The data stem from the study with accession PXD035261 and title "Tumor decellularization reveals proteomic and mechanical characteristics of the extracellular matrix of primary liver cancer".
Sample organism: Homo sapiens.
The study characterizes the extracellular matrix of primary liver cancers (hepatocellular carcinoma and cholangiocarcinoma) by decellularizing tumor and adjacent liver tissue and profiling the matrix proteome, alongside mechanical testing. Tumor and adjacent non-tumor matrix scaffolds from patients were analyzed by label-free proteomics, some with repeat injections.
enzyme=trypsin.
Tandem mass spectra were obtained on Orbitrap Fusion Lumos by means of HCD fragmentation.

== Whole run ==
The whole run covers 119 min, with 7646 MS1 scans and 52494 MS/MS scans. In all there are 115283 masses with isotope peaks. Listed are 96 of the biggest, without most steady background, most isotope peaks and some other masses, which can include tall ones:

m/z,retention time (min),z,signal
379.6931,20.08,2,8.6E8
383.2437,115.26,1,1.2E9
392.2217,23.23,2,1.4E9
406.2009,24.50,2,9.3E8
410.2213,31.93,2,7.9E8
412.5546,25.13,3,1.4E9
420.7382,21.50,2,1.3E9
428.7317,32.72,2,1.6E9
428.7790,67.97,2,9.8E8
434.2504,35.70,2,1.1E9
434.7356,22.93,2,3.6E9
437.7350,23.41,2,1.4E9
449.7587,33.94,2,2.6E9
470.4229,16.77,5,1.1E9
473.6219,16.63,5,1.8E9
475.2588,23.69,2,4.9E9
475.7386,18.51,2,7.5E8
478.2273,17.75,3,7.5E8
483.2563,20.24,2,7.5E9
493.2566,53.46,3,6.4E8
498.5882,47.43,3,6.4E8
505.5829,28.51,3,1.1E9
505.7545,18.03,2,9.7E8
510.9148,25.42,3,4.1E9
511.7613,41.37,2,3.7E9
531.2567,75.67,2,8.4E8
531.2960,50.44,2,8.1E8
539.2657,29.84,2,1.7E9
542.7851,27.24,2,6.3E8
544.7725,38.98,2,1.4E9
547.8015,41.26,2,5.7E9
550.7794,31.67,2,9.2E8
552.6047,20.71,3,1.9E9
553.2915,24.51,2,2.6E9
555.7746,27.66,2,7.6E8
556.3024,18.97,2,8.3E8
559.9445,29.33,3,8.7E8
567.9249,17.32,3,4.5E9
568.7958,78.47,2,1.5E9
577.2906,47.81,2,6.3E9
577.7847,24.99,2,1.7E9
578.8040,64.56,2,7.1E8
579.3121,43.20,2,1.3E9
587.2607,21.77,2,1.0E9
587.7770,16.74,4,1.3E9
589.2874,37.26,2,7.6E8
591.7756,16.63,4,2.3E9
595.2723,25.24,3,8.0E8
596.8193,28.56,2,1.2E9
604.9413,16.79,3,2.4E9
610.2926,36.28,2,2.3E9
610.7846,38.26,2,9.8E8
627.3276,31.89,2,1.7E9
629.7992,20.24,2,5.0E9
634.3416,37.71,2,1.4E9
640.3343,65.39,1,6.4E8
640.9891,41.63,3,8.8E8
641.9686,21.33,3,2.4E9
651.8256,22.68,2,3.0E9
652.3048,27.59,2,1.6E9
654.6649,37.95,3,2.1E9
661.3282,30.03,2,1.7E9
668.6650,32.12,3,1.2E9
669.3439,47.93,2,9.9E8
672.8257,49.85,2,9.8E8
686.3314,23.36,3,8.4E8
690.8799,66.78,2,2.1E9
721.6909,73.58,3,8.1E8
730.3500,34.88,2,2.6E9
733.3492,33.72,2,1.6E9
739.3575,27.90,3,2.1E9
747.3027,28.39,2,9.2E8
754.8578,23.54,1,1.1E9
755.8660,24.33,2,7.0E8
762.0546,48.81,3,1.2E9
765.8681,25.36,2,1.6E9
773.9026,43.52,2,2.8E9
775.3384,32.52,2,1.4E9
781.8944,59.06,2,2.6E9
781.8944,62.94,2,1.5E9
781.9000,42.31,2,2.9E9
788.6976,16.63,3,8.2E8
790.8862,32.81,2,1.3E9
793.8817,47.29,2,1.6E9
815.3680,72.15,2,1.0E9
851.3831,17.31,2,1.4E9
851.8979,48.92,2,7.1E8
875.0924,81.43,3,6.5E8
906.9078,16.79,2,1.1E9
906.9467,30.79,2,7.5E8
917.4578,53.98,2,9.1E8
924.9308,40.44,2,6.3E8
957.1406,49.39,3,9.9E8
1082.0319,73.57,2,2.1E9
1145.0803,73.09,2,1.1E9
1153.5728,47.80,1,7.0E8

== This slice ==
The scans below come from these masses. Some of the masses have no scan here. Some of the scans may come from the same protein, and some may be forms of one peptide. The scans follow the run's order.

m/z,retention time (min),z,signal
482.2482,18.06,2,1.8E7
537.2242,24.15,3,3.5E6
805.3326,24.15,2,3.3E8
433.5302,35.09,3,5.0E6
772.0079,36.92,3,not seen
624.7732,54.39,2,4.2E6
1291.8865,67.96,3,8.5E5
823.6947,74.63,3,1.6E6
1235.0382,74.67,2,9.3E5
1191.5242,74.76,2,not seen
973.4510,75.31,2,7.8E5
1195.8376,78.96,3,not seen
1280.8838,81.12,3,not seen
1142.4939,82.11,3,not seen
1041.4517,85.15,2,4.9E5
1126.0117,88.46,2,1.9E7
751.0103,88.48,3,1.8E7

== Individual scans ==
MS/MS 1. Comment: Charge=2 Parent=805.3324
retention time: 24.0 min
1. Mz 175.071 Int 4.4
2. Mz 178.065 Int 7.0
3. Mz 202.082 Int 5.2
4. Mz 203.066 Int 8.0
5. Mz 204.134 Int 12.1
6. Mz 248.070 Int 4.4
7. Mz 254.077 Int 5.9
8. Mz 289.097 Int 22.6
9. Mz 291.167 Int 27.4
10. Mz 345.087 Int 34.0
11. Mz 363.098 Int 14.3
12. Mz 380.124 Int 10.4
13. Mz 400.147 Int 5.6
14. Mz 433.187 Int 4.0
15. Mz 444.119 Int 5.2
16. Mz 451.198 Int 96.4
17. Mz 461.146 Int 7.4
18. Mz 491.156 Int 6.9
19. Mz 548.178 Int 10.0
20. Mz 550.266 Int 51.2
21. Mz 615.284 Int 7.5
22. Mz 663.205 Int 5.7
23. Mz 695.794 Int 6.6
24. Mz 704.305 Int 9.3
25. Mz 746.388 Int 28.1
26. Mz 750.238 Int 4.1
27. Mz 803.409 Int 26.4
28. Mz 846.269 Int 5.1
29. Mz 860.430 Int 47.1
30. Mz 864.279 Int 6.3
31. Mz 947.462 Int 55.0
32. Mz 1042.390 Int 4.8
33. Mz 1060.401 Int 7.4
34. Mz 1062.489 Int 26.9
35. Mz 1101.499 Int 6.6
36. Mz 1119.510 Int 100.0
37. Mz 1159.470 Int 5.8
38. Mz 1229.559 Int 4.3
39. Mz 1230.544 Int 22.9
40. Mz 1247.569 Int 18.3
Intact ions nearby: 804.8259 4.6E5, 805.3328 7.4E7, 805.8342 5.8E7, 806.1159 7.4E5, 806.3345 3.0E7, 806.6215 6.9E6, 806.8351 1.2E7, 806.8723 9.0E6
Peptide call: DSC[+57.0215]QGDSGGPVVC[+57.0215]SGK
Assignment confidence: high, 99%
Protein: Serine protease 1 (PRSS1, P00760, Bos taurus), a common contaminant
Annotated peaks:
y12	1119.510
y4	451.198
y10	947.462
y5	550.266
y9	860.430
b3-H2O	345.087
y7	746.388
y3	291.167
y11	1062.489
y8	803.409
y13-NH3	1230.544
internal C[+57.0215]Q	289.097
y13	1247.569
b3	363.098
y2	204.134
b5	548.178
y14 2+	704.305
b2	203.066
y13-H2O 2+	615.284
internal C[+57.0215]QGD	461.146
b11	1060.401
b4	491.156
y14-NH3 2+	695.794
y12-H2O	1101.499
b9	864.279
b12	1159.470
b6	663.205
internal SGG	202.082
b9-H2O	846.269
b11-H2O	1042.390
a2	175.071
internal SC[+57.0215]	248.070
y13-H2O	1229.559
b7	750.238
y4-H2O	433.187

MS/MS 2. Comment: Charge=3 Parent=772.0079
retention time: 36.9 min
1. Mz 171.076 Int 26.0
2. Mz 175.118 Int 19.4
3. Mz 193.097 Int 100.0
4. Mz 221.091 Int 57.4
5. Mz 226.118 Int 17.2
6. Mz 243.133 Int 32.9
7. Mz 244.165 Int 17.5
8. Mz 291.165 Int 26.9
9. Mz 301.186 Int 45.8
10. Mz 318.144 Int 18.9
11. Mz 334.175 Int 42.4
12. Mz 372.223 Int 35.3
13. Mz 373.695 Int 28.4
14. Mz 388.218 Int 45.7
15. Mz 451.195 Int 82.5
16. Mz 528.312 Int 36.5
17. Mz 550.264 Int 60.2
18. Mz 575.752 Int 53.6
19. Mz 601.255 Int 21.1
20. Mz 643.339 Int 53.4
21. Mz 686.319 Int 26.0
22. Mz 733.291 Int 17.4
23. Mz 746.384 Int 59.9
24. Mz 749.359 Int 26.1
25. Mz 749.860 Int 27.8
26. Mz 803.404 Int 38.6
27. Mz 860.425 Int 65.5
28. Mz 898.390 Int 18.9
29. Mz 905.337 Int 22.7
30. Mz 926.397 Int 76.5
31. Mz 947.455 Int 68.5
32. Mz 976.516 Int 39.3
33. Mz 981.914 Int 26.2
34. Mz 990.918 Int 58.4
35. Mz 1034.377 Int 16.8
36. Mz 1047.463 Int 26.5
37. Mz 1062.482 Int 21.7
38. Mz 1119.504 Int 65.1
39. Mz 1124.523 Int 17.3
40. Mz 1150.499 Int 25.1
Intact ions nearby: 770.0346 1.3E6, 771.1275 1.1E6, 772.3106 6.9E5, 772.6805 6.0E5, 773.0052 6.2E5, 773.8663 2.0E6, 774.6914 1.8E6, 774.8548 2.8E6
Relative to scan 1, the neutral mass is about 704.35 Da heavier. The peaks in common include scan 1's y4, y5, y7, y8, y9, y10, y11 and y12.
Peptide call: GYLEGGKDSC[+57.0215]QGDSGGPVVC[+57.0215]SGK
Assignment confidence: high, 99%
Protein: Serine protease 1 (PRSS1, P00760, Bos taurus), a common contaminant
Annotated peaks:
a2	193.097
y4	451.195
y19 2+	926.397
y10	947.455
y9	860.425
y12	1119.504
y5	550.264
y7	746.384
y20 2+	990.918
b2	221.091
b3	334.175
y8	803.404
internal LE	243.133
y7 2+	373.695
y3	291.165
y21 2+	1047.463
y20-H2O 2+	981.914
y11	1062.482

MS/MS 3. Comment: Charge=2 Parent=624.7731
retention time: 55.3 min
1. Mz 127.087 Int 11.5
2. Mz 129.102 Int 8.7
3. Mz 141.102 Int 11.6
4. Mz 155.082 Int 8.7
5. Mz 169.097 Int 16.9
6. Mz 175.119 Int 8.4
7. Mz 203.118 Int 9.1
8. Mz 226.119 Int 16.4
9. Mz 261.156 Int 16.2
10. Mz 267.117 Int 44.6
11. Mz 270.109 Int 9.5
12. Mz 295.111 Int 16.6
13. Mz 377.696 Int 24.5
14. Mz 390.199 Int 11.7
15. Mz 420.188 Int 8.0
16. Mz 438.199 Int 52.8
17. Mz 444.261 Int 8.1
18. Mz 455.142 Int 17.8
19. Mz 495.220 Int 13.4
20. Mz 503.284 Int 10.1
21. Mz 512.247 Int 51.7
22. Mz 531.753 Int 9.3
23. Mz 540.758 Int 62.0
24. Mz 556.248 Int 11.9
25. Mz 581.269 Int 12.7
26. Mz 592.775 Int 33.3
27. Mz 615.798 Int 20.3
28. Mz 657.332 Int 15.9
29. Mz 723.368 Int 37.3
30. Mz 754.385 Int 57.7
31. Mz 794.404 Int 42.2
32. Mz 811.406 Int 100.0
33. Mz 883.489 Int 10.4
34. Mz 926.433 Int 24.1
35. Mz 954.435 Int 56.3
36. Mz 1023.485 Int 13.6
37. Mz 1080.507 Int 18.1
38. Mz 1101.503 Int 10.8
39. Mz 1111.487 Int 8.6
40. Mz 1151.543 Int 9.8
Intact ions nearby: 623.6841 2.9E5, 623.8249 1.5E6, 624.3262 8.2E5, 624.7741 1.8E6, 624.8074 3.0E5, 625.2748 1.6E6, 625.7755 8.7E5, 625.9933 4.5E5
Peptide call: M[+15.9949]FC[+57.0215]AGYLEGGK
Assignment confidence: high, 99%
Protein: Serine protease 1 (PRSS1, P00760, Bos taurus), a common contaminant
Annotated peaks:
y9	954.435
a2	267.117
y8	794.404
y7	723.368
precursor-CH4SO 2+	592.775
b3	455.142
b2	295.111
y3	261.156
y4	390.199
y10	1101.503
y5	503.284
y1-H2O	129.102

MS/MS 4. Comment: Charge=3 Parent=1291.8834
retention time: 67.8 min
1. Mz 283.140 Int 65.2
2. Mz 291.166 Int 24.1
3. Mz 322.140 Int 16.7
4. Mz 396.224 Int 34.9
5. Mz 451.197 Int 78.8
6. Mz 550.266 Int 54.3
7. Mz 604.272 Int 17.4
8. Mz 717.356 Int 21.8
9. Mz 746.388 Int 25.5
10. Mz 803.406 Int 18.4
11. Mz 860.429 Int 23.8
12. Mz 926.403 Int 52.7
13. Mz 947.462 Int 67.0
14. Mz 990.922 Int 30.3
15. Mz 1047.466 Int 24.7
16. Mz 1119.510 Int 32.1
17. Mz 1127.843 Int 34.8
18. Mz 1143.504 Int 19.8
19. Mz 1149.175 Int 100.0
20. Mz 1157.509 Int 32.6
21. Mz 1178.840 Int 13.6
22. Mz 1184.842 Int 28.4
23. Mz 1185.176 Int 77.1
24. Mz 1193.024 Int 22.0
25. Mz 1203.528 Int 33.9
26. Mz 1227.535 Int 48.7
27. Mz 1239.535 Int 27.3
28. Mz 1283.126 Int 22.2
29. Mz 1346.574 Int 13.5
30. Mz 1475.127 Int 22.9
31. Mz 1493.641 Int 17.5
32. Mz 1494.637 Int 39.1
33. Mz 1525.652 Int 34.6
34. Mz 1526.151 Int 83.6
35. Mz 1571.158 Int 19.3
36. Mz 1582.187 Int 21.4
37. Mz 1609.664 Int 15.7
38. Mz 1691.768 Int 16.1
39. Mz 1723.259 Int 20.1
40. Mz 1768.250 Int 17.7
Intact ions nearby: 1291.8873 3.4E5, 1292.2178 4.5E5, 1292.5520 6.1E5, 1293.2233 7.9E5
Relative to scan 2, the neutral mass is about 1559.63 Da heavier. Recurring here: scan 2's y7, y8, y9, y10, y12, y19 2+, y20 2+ and y21 2+.
Peptide call: SAYPGQITSNM[+31.9898]FC[+57.0215]AGYLEGGKDSC[+57.0215]QGDSGGPVVC[+57.0215]SGK
Assignment confidence: fairly high, 85%
Next best: something else, very low, 15%
Protein: Serine protease 1 (PRSS1, P00760, Bos taurus), a common contaminant
Annotated peaks:
y4	451.197
y34 3+ M+1	1185.176
y10	947.462
internal PGQ	283.140
y5	550.266
y19 2+	926.403
y15	1494.637
internal PGQI	396.224
y23 2+	1157.509
y12	1119.510
y20 2+	990.922
y34 3+	1184.842
y7	746.388
y21 2+	1047.466
y3	291.166
y9	860.429
y24 2+	1193.024
b7	717.356
y8	803.406
y34-NH3 2+	1768.250
b6	604.272
b3	322.140
y16	1609.664
y26 2+	1346.574

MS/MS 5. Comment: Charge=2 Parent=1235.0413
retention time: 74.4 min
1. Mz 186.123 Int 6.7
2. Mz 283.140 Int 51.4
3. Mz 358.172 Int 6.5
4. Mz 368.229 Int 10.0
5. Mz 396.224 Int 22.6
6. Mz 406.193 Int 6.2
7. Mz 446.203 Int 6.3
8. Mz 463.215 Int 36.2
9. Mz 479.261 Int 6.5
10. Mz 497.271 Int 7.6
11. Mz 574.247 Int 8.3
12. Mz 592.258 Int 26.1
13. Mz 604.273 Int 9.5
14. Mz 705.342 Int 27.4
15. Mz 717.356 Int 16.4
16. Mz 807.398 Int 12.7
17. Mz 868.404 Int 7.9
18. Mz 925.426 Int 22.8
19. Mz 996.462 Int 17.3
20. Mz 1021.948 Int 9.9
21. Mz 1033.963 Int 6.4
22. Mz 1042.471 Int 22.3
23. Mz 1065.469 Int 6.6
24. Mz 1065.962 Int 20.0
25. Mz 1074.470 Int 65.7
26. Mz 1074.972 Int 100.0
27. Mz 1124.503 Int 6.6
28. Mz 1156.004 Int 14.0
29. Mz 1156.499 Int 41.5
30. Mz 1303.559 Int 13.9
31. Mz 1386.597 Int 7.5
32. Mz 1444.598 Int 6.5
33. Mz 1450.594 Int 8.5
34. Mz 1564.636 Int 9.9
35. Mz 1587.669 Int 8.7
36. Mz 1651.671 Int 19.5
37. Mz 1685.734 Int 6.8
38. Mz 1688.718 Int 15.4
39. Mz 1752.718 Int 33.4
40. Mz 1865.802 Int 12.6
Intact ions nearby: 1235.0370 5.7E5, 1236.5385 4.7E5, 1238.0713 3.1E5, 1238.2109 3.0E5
Peptide call: SAYPGQITSNM[+15.9949]FC[+57.0215]AGYLEGGKDS
Assignment confidence: high, 99%
Protein: Serine protease 1 (PRSS1, P00760, Bos taurus), a common contaminant
Annotated peaks:
y20 2+ M+1	1074.972
y20 2+	1074.470
internal PGQ	283.140
y11	1156.499
y5	463.215
y16	1752.718
y7	705.342
y6	592.258
y9	925.426
internal PGQI	396.224
y20-CH4SO 2+	1042.471
y20-NH3 2+	1065.962
y15	1651.671
y10	996.462
b7	717.356
y16-CH4SO	1688.718
y21 2+	1156.004
y12	1303.559
y17	1865.802
y14	1564.636
b6	604.273
y15-CH4SO	1587.669
y13	1450.594
y6-H2O	574.247
y8	868.404
internal PGQIT	497.271
y13-CH4SO	1386.597
internal GK	186.123
y20-H2O 2+	1065.469
internal GGKD	358.172
internal YPGQ	446.203
y4	406.193

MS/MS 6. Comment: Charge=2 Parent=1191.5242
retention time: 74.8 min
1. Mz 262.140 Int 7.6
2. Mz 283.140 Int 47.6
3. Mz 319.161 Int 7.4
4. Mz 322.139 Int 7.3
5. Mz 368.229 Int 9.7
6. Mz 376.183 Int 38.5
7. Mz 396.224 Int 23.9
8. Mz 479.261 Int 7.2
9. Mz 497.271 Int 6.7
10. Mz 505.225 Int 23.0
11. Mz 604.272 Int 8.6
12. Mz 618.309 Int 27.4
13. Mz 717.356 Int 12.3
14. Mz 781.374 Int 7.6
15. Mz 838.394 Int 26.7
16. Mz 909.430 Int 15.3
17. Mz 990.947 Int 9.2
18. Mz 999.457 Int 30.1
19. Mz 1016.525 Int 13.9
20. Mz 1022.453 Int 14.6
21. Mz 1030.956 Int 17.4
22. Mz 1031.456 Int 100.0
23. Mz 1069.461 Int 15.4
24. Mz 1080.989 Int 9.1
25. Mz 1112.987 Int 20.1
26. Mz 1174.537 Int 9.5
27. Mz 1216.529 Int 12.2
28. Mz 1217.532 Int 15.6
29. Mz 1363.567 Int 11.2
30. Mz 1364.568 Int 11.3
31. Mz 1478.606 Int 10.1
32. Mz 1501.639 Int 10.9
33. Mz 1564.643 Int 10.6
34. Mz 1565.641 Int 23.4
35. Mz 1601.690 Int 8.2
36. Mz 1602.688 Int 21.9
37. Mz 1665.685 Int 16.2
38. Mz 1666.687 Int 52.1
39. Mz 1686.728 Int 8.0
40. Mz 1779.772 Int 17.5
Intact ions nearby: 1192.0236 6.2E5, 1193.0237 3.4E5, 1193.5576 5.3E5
Relative to scan 5, the neutral mass is about 87.03 Da lighter. The peaks in common include that scan's b6 and b7. Moved by the same mass: that scan's y4 to 319.161 (y3 here), y5 to 376.183 (y4 here), y6 to 505.225 (y5 here), y7 to 618.309 (y6 here), y8 to 781.374 (y7 here).
Peptide call: SAYPGQITSNM[+15.9949]FC[+57.0215]AGYLEGGKD
Assignment confidence: high, 99%
Protein: Serine protease 1 (PRSS1, P00760, Bos taurus), a common contaminant
Annotated peaks:
internal PGQ	283.140
y4	376.183
y6	618.309
y8	838.394
internal PGQI	396.224
y5	505.225
y19 2+	1030.956
y15	1665.685
y11 M+1	1217.532
y10	1069.461
y9	909.430
b7	717.356
y11	1216.529
y12 M+1	1364.568
y12	1363.567
y14	1564.643
b6	604.272
y15-CH4SO	1601.690
y7	781.374
y2	262.140
y3	319.161
b3	322.139
internal PGQIT	497.271

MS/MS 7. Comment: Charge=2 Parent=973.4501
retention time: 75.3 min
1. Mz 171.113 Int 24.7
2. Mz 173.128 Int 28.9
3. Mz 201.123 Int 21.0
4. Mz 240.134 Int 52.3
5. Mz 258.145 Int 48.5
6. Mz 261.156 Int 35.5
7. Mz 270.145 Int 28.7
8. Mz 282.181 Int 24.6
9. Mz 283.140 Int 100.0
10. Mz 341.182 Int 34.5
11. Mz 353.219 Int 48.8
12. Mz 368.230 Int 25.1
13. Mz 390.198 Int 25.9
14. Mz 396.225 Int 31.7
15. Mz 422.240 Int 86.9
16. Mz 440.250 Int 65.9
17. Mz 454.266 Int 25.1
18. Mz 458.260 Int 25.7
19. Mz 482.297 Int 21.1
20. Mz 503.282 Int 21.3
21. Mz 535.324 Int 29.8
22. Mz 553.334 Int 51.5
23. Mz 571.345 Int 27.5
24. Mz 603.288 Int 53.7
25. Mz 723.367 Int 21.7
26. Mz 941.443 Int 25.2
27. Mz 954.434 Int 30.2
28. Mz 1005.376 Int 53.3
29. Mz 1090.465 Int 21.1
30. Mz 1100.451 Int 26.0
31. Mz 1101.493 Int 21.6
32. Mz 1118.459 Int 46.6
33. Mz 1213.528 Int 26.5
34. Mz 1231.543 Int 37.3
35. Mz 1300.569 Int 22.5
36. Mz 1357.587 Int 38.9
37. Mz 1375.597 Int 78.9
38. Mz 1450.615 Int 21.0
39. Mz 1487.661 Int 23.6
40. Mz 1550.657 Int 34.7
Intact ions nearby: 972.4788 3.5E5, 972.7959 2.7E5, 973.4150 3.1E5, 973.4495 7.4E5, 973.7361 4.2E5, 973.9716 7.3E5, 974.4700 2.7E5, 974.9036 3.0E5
Against scan 3, this peptide measures about 697.35 Da heavier. Shared peaks include scan 3's y3, y4, y5, y7 and y9.
Peptide call: PGQITSNM[+15.9949]FC[+57.0215]AGYLEGGK
Assignment confidence: fairly high, 90%
Protein: Serine protease 1 (PRSS1, P00760, Bos taurus), a common contaminant
Annotated peaks:
b3	283.140
y3	261.156
y14	1550.657
b4	396.225
y9	954.434
y4	390.198
precursor-CH4SO 2+	941.443
a4	368.230
y7	723.367
y5	503.282

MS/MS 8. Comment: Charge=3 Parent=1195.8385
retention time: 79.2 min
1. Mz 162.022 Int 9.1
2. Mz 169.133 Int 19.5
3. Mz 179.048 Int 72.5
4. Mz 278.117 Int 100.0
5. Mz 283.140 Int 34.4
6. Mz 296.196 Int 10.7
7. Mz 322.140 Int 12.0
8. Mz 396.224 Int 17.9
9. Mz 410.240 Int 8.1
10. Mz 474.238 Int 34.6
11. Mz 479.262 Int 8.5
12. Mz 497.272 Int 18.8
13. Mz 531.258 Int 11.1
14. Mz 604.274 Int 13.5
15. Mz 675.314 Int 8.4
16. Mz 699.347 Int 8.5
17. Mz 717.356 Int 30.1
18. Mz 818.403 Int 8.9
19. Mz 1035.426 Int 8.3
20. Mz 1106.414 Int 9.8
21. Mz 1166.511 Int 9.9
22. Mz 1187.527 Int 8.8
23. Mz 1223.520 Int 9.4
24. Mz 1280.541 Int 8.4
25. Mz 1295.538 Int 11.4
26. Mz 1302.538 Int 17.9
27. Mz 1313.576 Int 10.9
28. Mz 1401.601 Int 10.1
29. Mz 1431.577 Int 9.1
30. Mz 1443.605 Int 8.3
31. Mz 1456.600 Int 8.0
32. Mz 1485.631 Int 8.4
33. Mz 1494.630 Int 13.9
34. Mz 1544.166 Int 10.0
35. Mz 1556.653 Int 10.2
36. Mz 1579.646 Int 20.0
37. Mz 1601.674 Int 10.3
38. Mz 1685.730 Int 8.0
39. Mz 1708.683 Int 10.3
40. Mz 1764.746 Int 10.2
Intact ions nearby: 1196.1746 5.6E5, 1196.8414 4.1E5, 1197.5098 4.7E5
Against scan 5, this peptide measures about 1116.43 Da heavier. Shared peaks include scan 5's b6 and b7. Moved by the same mass: that scan's y5 to 1579.646 (y16 here), y6 to 1708.683 (y17 here).
Peptide call: SAYPGQITSNM[+15.9949]FC[+57.0215]AGYLEGGKDSC[+57.0215]QGDSGGPVVC[+57.0215]
Assignment confidence: fairly high, 90%
Protein: Serine protease 1 (PRSS1, P00760, Bos taurus), a common contaminant
Annotated peaks:
y2	278.117
y1	179.048
y4	474.238
internal PGQ	283.140
b7	717.356
y16	1579.646
internal PGQIT	497.272
internal PGQI	396.224
b6	604.274
b3	322.140
y5	531.258
b12	1313.576
internal PVV	296.196
b15	1601.674
y17	1708.683
b16	1764.746
b30 2+	1556.653
b11	1166.511
b8	818.403
b7-H2O	699.347
y7	675.314
b13-NH3	1456.600

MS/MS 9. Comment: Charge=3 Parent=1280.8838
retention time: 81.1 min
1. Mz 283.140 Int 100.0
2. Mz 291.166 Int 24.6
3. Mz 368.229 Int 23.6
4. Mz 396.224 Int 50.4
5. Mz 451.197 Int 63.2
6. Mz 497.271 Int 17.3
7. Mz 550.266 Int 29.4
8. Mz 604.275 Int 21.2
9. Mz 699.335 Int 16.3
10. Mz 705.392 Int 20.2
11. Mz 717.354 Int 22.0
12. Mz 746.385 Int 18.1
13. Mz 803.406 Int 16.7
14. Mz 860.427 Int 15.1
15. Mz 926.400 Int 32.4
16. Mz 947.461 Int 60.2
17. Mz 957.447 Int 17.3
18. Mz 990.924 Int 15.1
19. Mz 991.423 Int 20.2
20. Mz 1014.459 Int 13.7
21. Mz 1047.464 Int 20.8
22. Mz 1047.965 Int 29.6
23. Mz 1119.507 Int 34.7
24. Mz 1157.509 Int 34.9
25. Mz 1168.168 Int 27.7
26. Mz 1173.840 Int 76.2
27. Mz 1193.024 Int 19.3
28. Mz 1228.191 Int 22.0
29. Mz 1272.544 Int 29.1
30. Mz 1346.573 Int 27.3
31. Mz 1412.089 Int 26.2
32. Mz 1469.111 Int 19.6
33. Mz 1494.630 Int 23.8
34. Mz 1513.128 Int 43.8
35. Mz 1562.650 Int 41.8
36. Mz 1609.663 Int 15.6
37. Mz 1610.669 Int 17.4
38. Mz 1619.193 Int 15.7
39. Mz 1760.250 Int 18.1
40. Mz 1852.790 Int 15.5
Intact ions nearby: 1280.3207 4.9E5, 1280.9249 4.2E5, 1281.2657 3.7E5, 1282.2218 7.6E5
Relative to scan 5, the neutral mass is about 1371.56 Da heavier. Shared peaks include that scan's b6 and b7. Moved by the same mass, divided by the ion's charge: that scan's y20 2+ to 1760.250 (y34 2+ here).
Peptide call: SAYPGQITSN[-17.0265]M[+15.9949]FC[+57.0215]AGYLEGGKDSC[+57.0215]QGDSGGPVVC[+57.0215]SGK
Assignment confidence: medium, 70%
Next best: something else, very low, 30%
Protein: Serine protease 1 (PRSS1, P00760, Bos taurus), a common contaminant, if the peptide is right
Annotated peaks:
internal PGQ	283.140
y34 3+	1173.840
y4	451.197
y10	947.461
internal PGQI	396.224
y30 2+	1562.650
y23 2+	1157.509
y12	1119.507
y19 2+	926.400
y21 2+ M+1	1047.965
y5	550.266
y26 2+	1346.573
y3	291.166
y15	1494.630
b7	717.354
y35 3+	1228.191
b6	604.275
y21 2+	1047.464
y20 2+ M+1	991.423
y24 2+	1193.024
y7	746.385
y34 2+	1760.250
y31-NH3 2+	1610.669
internal PGQIT	497.271
y8	803.406
y31 2+	1619.193
y16	1609.663
y20 2+	990.924
y9	860.427

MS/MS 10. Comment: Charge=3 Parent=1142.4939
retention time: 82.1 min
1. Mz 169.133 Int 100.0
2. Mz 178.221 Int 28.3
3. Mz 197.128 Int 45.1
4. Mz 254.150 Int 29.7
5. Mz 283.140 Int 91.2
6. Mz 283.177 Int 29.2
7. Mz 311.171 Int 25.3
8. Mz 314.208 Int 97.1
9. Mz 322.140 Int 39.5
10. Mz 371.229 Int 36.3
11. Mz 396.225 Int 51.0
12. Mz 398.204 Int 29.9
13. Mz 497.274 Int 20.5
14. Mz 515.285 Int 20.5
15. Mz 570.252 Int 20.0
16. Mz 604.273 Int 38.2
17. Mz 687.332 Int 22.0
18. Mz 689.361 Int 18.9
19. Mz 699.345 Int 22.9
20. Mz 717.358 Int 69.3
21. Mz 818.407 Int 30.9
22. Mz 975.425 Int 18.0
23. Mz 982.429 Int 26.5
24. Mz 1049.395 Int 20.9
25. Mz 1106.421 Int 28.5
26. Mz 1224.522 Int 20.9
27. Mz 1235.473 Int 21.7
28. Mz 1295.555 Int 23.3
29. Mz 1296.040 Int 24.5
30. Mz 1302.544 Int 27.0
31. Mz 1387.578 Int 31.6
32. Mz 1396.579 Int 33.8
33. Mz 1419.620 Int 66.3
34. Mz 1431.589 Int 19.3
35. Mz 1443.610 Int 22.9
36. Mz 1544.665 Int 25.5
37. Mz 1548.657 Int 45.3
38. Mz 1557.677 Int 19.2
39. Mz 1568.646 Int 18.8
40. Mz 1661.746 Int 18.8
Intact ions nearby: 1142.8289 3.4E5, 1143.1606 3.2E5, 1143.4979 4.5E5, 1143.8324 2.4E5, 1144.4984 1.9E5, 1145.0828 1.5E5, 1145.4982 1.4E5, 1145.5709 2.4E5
Against scan 8, this peptide measures about 160.03 Da lighter. Shared peaks include scan 8's b3, b6, b7 and b8. Moved by the same mass: that scan's y4 to 314.208 (y3 here), y5 to 371.229 (y4 here), y7 to 515.285 (y6 here), y16 to 1419.620 (y15 here), y17 to 1548.657 (y16 here).
Peptide call: SAYPGQITSNM[+15.9949]FC[+57.0215]AGYLEGGKDSC[+57.0215]QGDSGGPVV
Assignment confidence: fairly high, 90%
Protein: Serine protease 1 (PRSS1, P00760, Bos taurus), a common contaminant
Annotated peaks:
internal PV-CO	169.133
y3	314.208
internal PGQ	283.140
b7	717.358
y15	1419.620
internal PGQI	396.225
y16	1548.657
internal PV	197.128
b3	322.140
b6	604.273
y4	371.229
b8	818.407
internal GPV	254.150
b14	1544.665
internal GGPV	311.171
y25-NH3 2+	1296.040
b7-H2O	699.345
y8	687.332
y6-H2O	497.274
y6	515.285
a7	689.361
y17	1661.746
y10	975.425

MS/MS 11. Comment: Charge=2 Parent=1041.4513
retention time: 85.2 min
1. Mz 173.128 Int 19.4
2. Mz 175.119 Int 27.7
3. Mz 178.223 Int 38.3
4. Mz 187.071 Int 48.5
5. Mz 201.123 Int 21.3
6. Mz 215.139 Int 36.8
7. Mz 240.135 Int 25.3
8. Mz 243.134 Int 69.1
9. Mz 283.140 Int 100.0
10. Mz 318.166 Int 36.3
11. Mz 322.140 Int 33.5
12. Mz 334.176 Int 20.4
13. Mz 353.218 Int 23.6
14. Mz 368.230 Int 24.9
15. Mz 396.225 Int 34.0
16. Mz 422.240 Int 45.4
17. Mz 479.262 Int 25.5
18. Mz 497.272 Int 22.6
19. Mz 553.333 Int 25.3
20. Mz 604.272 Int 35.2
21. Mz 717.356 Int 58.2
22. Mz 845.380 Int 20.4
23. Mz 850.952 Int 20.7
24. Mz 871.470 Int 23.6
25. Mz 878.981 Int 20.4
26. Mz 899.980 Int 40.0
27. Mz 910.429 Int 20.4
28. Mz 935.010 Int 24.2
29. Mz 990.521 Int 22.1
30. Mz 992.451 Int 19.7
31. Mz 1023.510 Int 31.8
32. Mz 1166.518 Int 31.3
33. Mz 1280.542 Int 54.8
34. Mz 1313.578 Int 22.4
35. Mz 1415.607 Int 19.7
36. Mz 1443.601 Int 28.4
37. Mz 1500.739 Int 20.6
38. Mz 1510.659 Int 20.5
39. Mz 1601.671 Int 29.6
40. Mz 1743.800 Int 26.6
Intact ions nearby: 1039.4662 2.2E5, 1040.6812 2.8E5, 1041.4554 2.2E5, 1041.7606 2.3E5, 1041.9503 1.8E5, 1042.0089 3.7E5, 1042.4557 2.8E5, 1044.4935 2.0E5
Against scan 6, this peptide measures about 300.15 Da lighter. The peaks in common include scan 6's b3, b6 and b7. Moved by the same mass: scan 6's y6 to 318.166 (y3 here).
Peptide call: SAYPGQITSNM[+15.9949]FC[+57.0215]AGYLEG
Assignment confidence: fairly high, 90%
Protein: Serine protease 1 (PRSS1, P00760, Bos taurus), a common contaminant
Annotated peaks:
internal PGQ	283.140
b7	717.356
y2-H2O	187.071
y3	318.166
b6	604.272
internal PGQI	396.225
b3	322.140
b11	1166.518
b15	1601.671
internal PGQIT	497.272
b12	1313.578
internal GYL	334.176

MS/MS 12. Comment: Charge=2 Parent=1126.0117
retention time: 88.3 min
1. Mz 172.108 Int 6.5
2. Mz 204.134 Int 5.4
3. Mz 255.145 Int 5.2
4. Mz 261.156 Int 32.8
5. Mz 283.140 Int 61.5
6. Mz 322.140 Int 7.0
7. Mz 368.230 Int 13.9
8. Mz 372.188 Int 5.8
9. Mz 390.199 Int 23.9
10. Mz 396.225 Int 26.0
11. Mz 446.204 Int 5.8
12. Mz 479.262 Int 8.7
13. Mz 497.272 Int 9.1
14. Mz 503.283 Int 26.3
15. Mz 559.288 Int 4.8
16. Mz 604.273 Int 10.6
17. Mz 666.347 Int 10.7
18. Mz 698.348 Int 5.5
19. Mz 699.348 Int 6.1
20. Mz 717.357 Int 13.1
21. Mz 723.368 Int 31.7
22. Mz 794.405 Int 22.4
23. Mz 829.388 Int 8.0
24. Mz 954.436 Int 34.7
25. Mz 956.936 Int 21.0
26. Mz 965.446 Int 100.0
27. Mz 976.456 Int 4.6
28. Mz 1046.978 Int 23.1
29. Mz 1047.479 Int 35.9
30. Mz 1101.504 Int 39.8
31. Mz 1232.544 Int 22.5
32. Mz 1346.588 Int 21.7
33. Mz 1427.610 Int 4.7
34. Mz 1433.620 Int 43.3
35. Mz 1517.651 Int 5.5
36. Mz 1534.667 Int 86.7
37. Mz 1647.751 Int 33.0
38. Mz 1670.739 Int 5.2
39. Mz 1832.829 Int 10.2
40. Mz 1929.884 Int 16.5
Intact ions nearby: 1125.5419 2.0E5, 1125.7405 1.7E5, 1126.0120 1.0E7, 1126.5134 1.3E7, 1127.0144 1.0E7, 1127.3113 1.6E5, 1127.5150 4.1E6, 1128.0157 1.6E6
Against scan 6, the neutral mass is about 131.03 Da lighter. Recurring here: that scan's b3, b6 and b7. Moved by the same mass, divided by the ion's charge: scan 6's y12 to 1232.544 (y11 here), y14 to 1433.620 (y13 here), y15 to 1534.667 (y14 here), y19 2+ to 965.446 (y18 2+ here).
Peptide call: SAYPGQITSNMFC[+57.0215]AGYLEGGK
Assignment confidence: high, 99%
Protein: Serine protease 1 (PRSS1, P00760, Bos taurus), a common contaminant
Annotated peaks:
y18 2+	965.446
y14	1534.667
internal PGQ	283.140
y13	1433.620
y10	1101.504
y19 2+ M+1	1047.479
y9	954.436
y15	1647.751
y3	261.156
y7	723.368
y5	503.283
internal PGQI	396.225
y4	390.199
y19 2+	1046.978
y11	1232.544
y8	794.405
y12	1346.588
y18-NH3 2+	956.936
y18	1929.884
b7	717.357
y6	666.347
b6	604.273
y17	1832.829
internal PGQIT	497.272
b3	322.140
b7-H2O	699.348
internal YPGQ	446.204
y4-H2O	372.188
y14-NH3	1517.651
y2	204.134

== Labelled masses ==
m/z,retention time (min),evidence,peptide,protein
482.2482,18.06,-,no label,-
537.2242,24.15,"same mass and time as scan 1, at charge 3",DSC[+57.0215]QGDSGGPVVC[+57.0215]SGK,"PRSS1 of Bos taurus, a contaminant"
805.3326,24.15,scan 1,DSC[+57.0215]QGDSGGPVVC[+57.0215]SGK,"PRSS1 of Bos taurus, a contaminant"
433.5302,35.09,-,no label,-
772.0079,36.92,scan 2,GYLEGGKDSC[+57.0215]QGDSGGPVVC[+57.0215]SGK,"PRSS1 of Bos taurus, a contaminant"
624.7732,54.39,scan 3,M[+15.9949]FC[+57.0215]AGYLEGGK,"PRSS1 of Bos taurus, a contaminant"
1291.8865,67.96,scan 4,SAYPGQITSNM[+31.9898]FC[+57.0215]AGYLEGGKDSC[+57.0215]QGDSGGPVVC[+57.0215]SGK,"PRSS1 of Bos taurus, a contaminant"
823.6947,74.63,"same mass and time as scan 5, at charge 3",SAYPGQITSNM[+15.9949]FC[+57.0215]AGYLEGGKDS,"PRSS1 of Bos taurus, a contaminant"
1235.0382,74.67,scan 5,SAYPGQITSNM[+15.9949]FC[+57.0215]AGYLEGGKDS,"PRSS1 of Bos taurus, a contaminant"
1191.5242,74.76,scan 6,SAYPGQITSNM[+15.9949]FC[+57.0215]AGYLEGGKD,"PRSS1 of Bos taurus, a contaminant"
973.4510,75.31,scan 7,PGQITSNM[+15.9949]FC[+57.0215]AGYLEGGK,"PRSS1 of Bos taurus, a contaminant"
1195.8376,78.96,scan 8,SAYPGQITSNM[+15.9949]FC[+57.0215]AGYLEGGKDSC[+57.0215]QGDSGGPVVC[+57.0215],"PRSS1 of Bos taurus, a contaminant"
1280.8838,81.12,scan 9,SAYPGQITSN[-17.0265]M[+15.9949]FC[+57.0215]AGYLEGGKDSC[+57.0215]QGDSGGPVVC[+57.0215]SGK (uncertain),"PRSS1 of Bos taurus, a contaminant, if the peptide is right"
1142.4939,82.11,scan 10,SAYPGQITSNM[+15.9949]FC[+57.0215]AGYLEGGKDSC[+57.0215]QGDSGGPVV,"PRSS1 of Bos taurus, a contaminant"
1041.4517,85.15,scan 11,SAYPGQITSNM[+15.9949]FC[+57.0215]AGYLEG,"PRSS1 of Bos taurus, a contaminant"
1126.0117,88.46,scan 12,SAYPGQITSNMFC[+57.0215]AGYLEGGK,"PRSS1 of Bos taurus, a contaminant"
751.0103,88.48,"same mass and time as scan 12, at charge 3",SAYPGQITSNMFC[+57.0215]AGYLEGGK,"PRSS1 of Bos taurus, a contaminant"

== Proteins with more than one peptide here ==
- Scans 1, 2, 3, 4, 5, 6, 7, 8, 10, 11 and 12: 11 peptides of Serine protease 1 (PRSS1, P00760, Bos taurus), a common contaminant. These scans cover residues 173-209 of its 246 residues. Scan 9 may belong here too.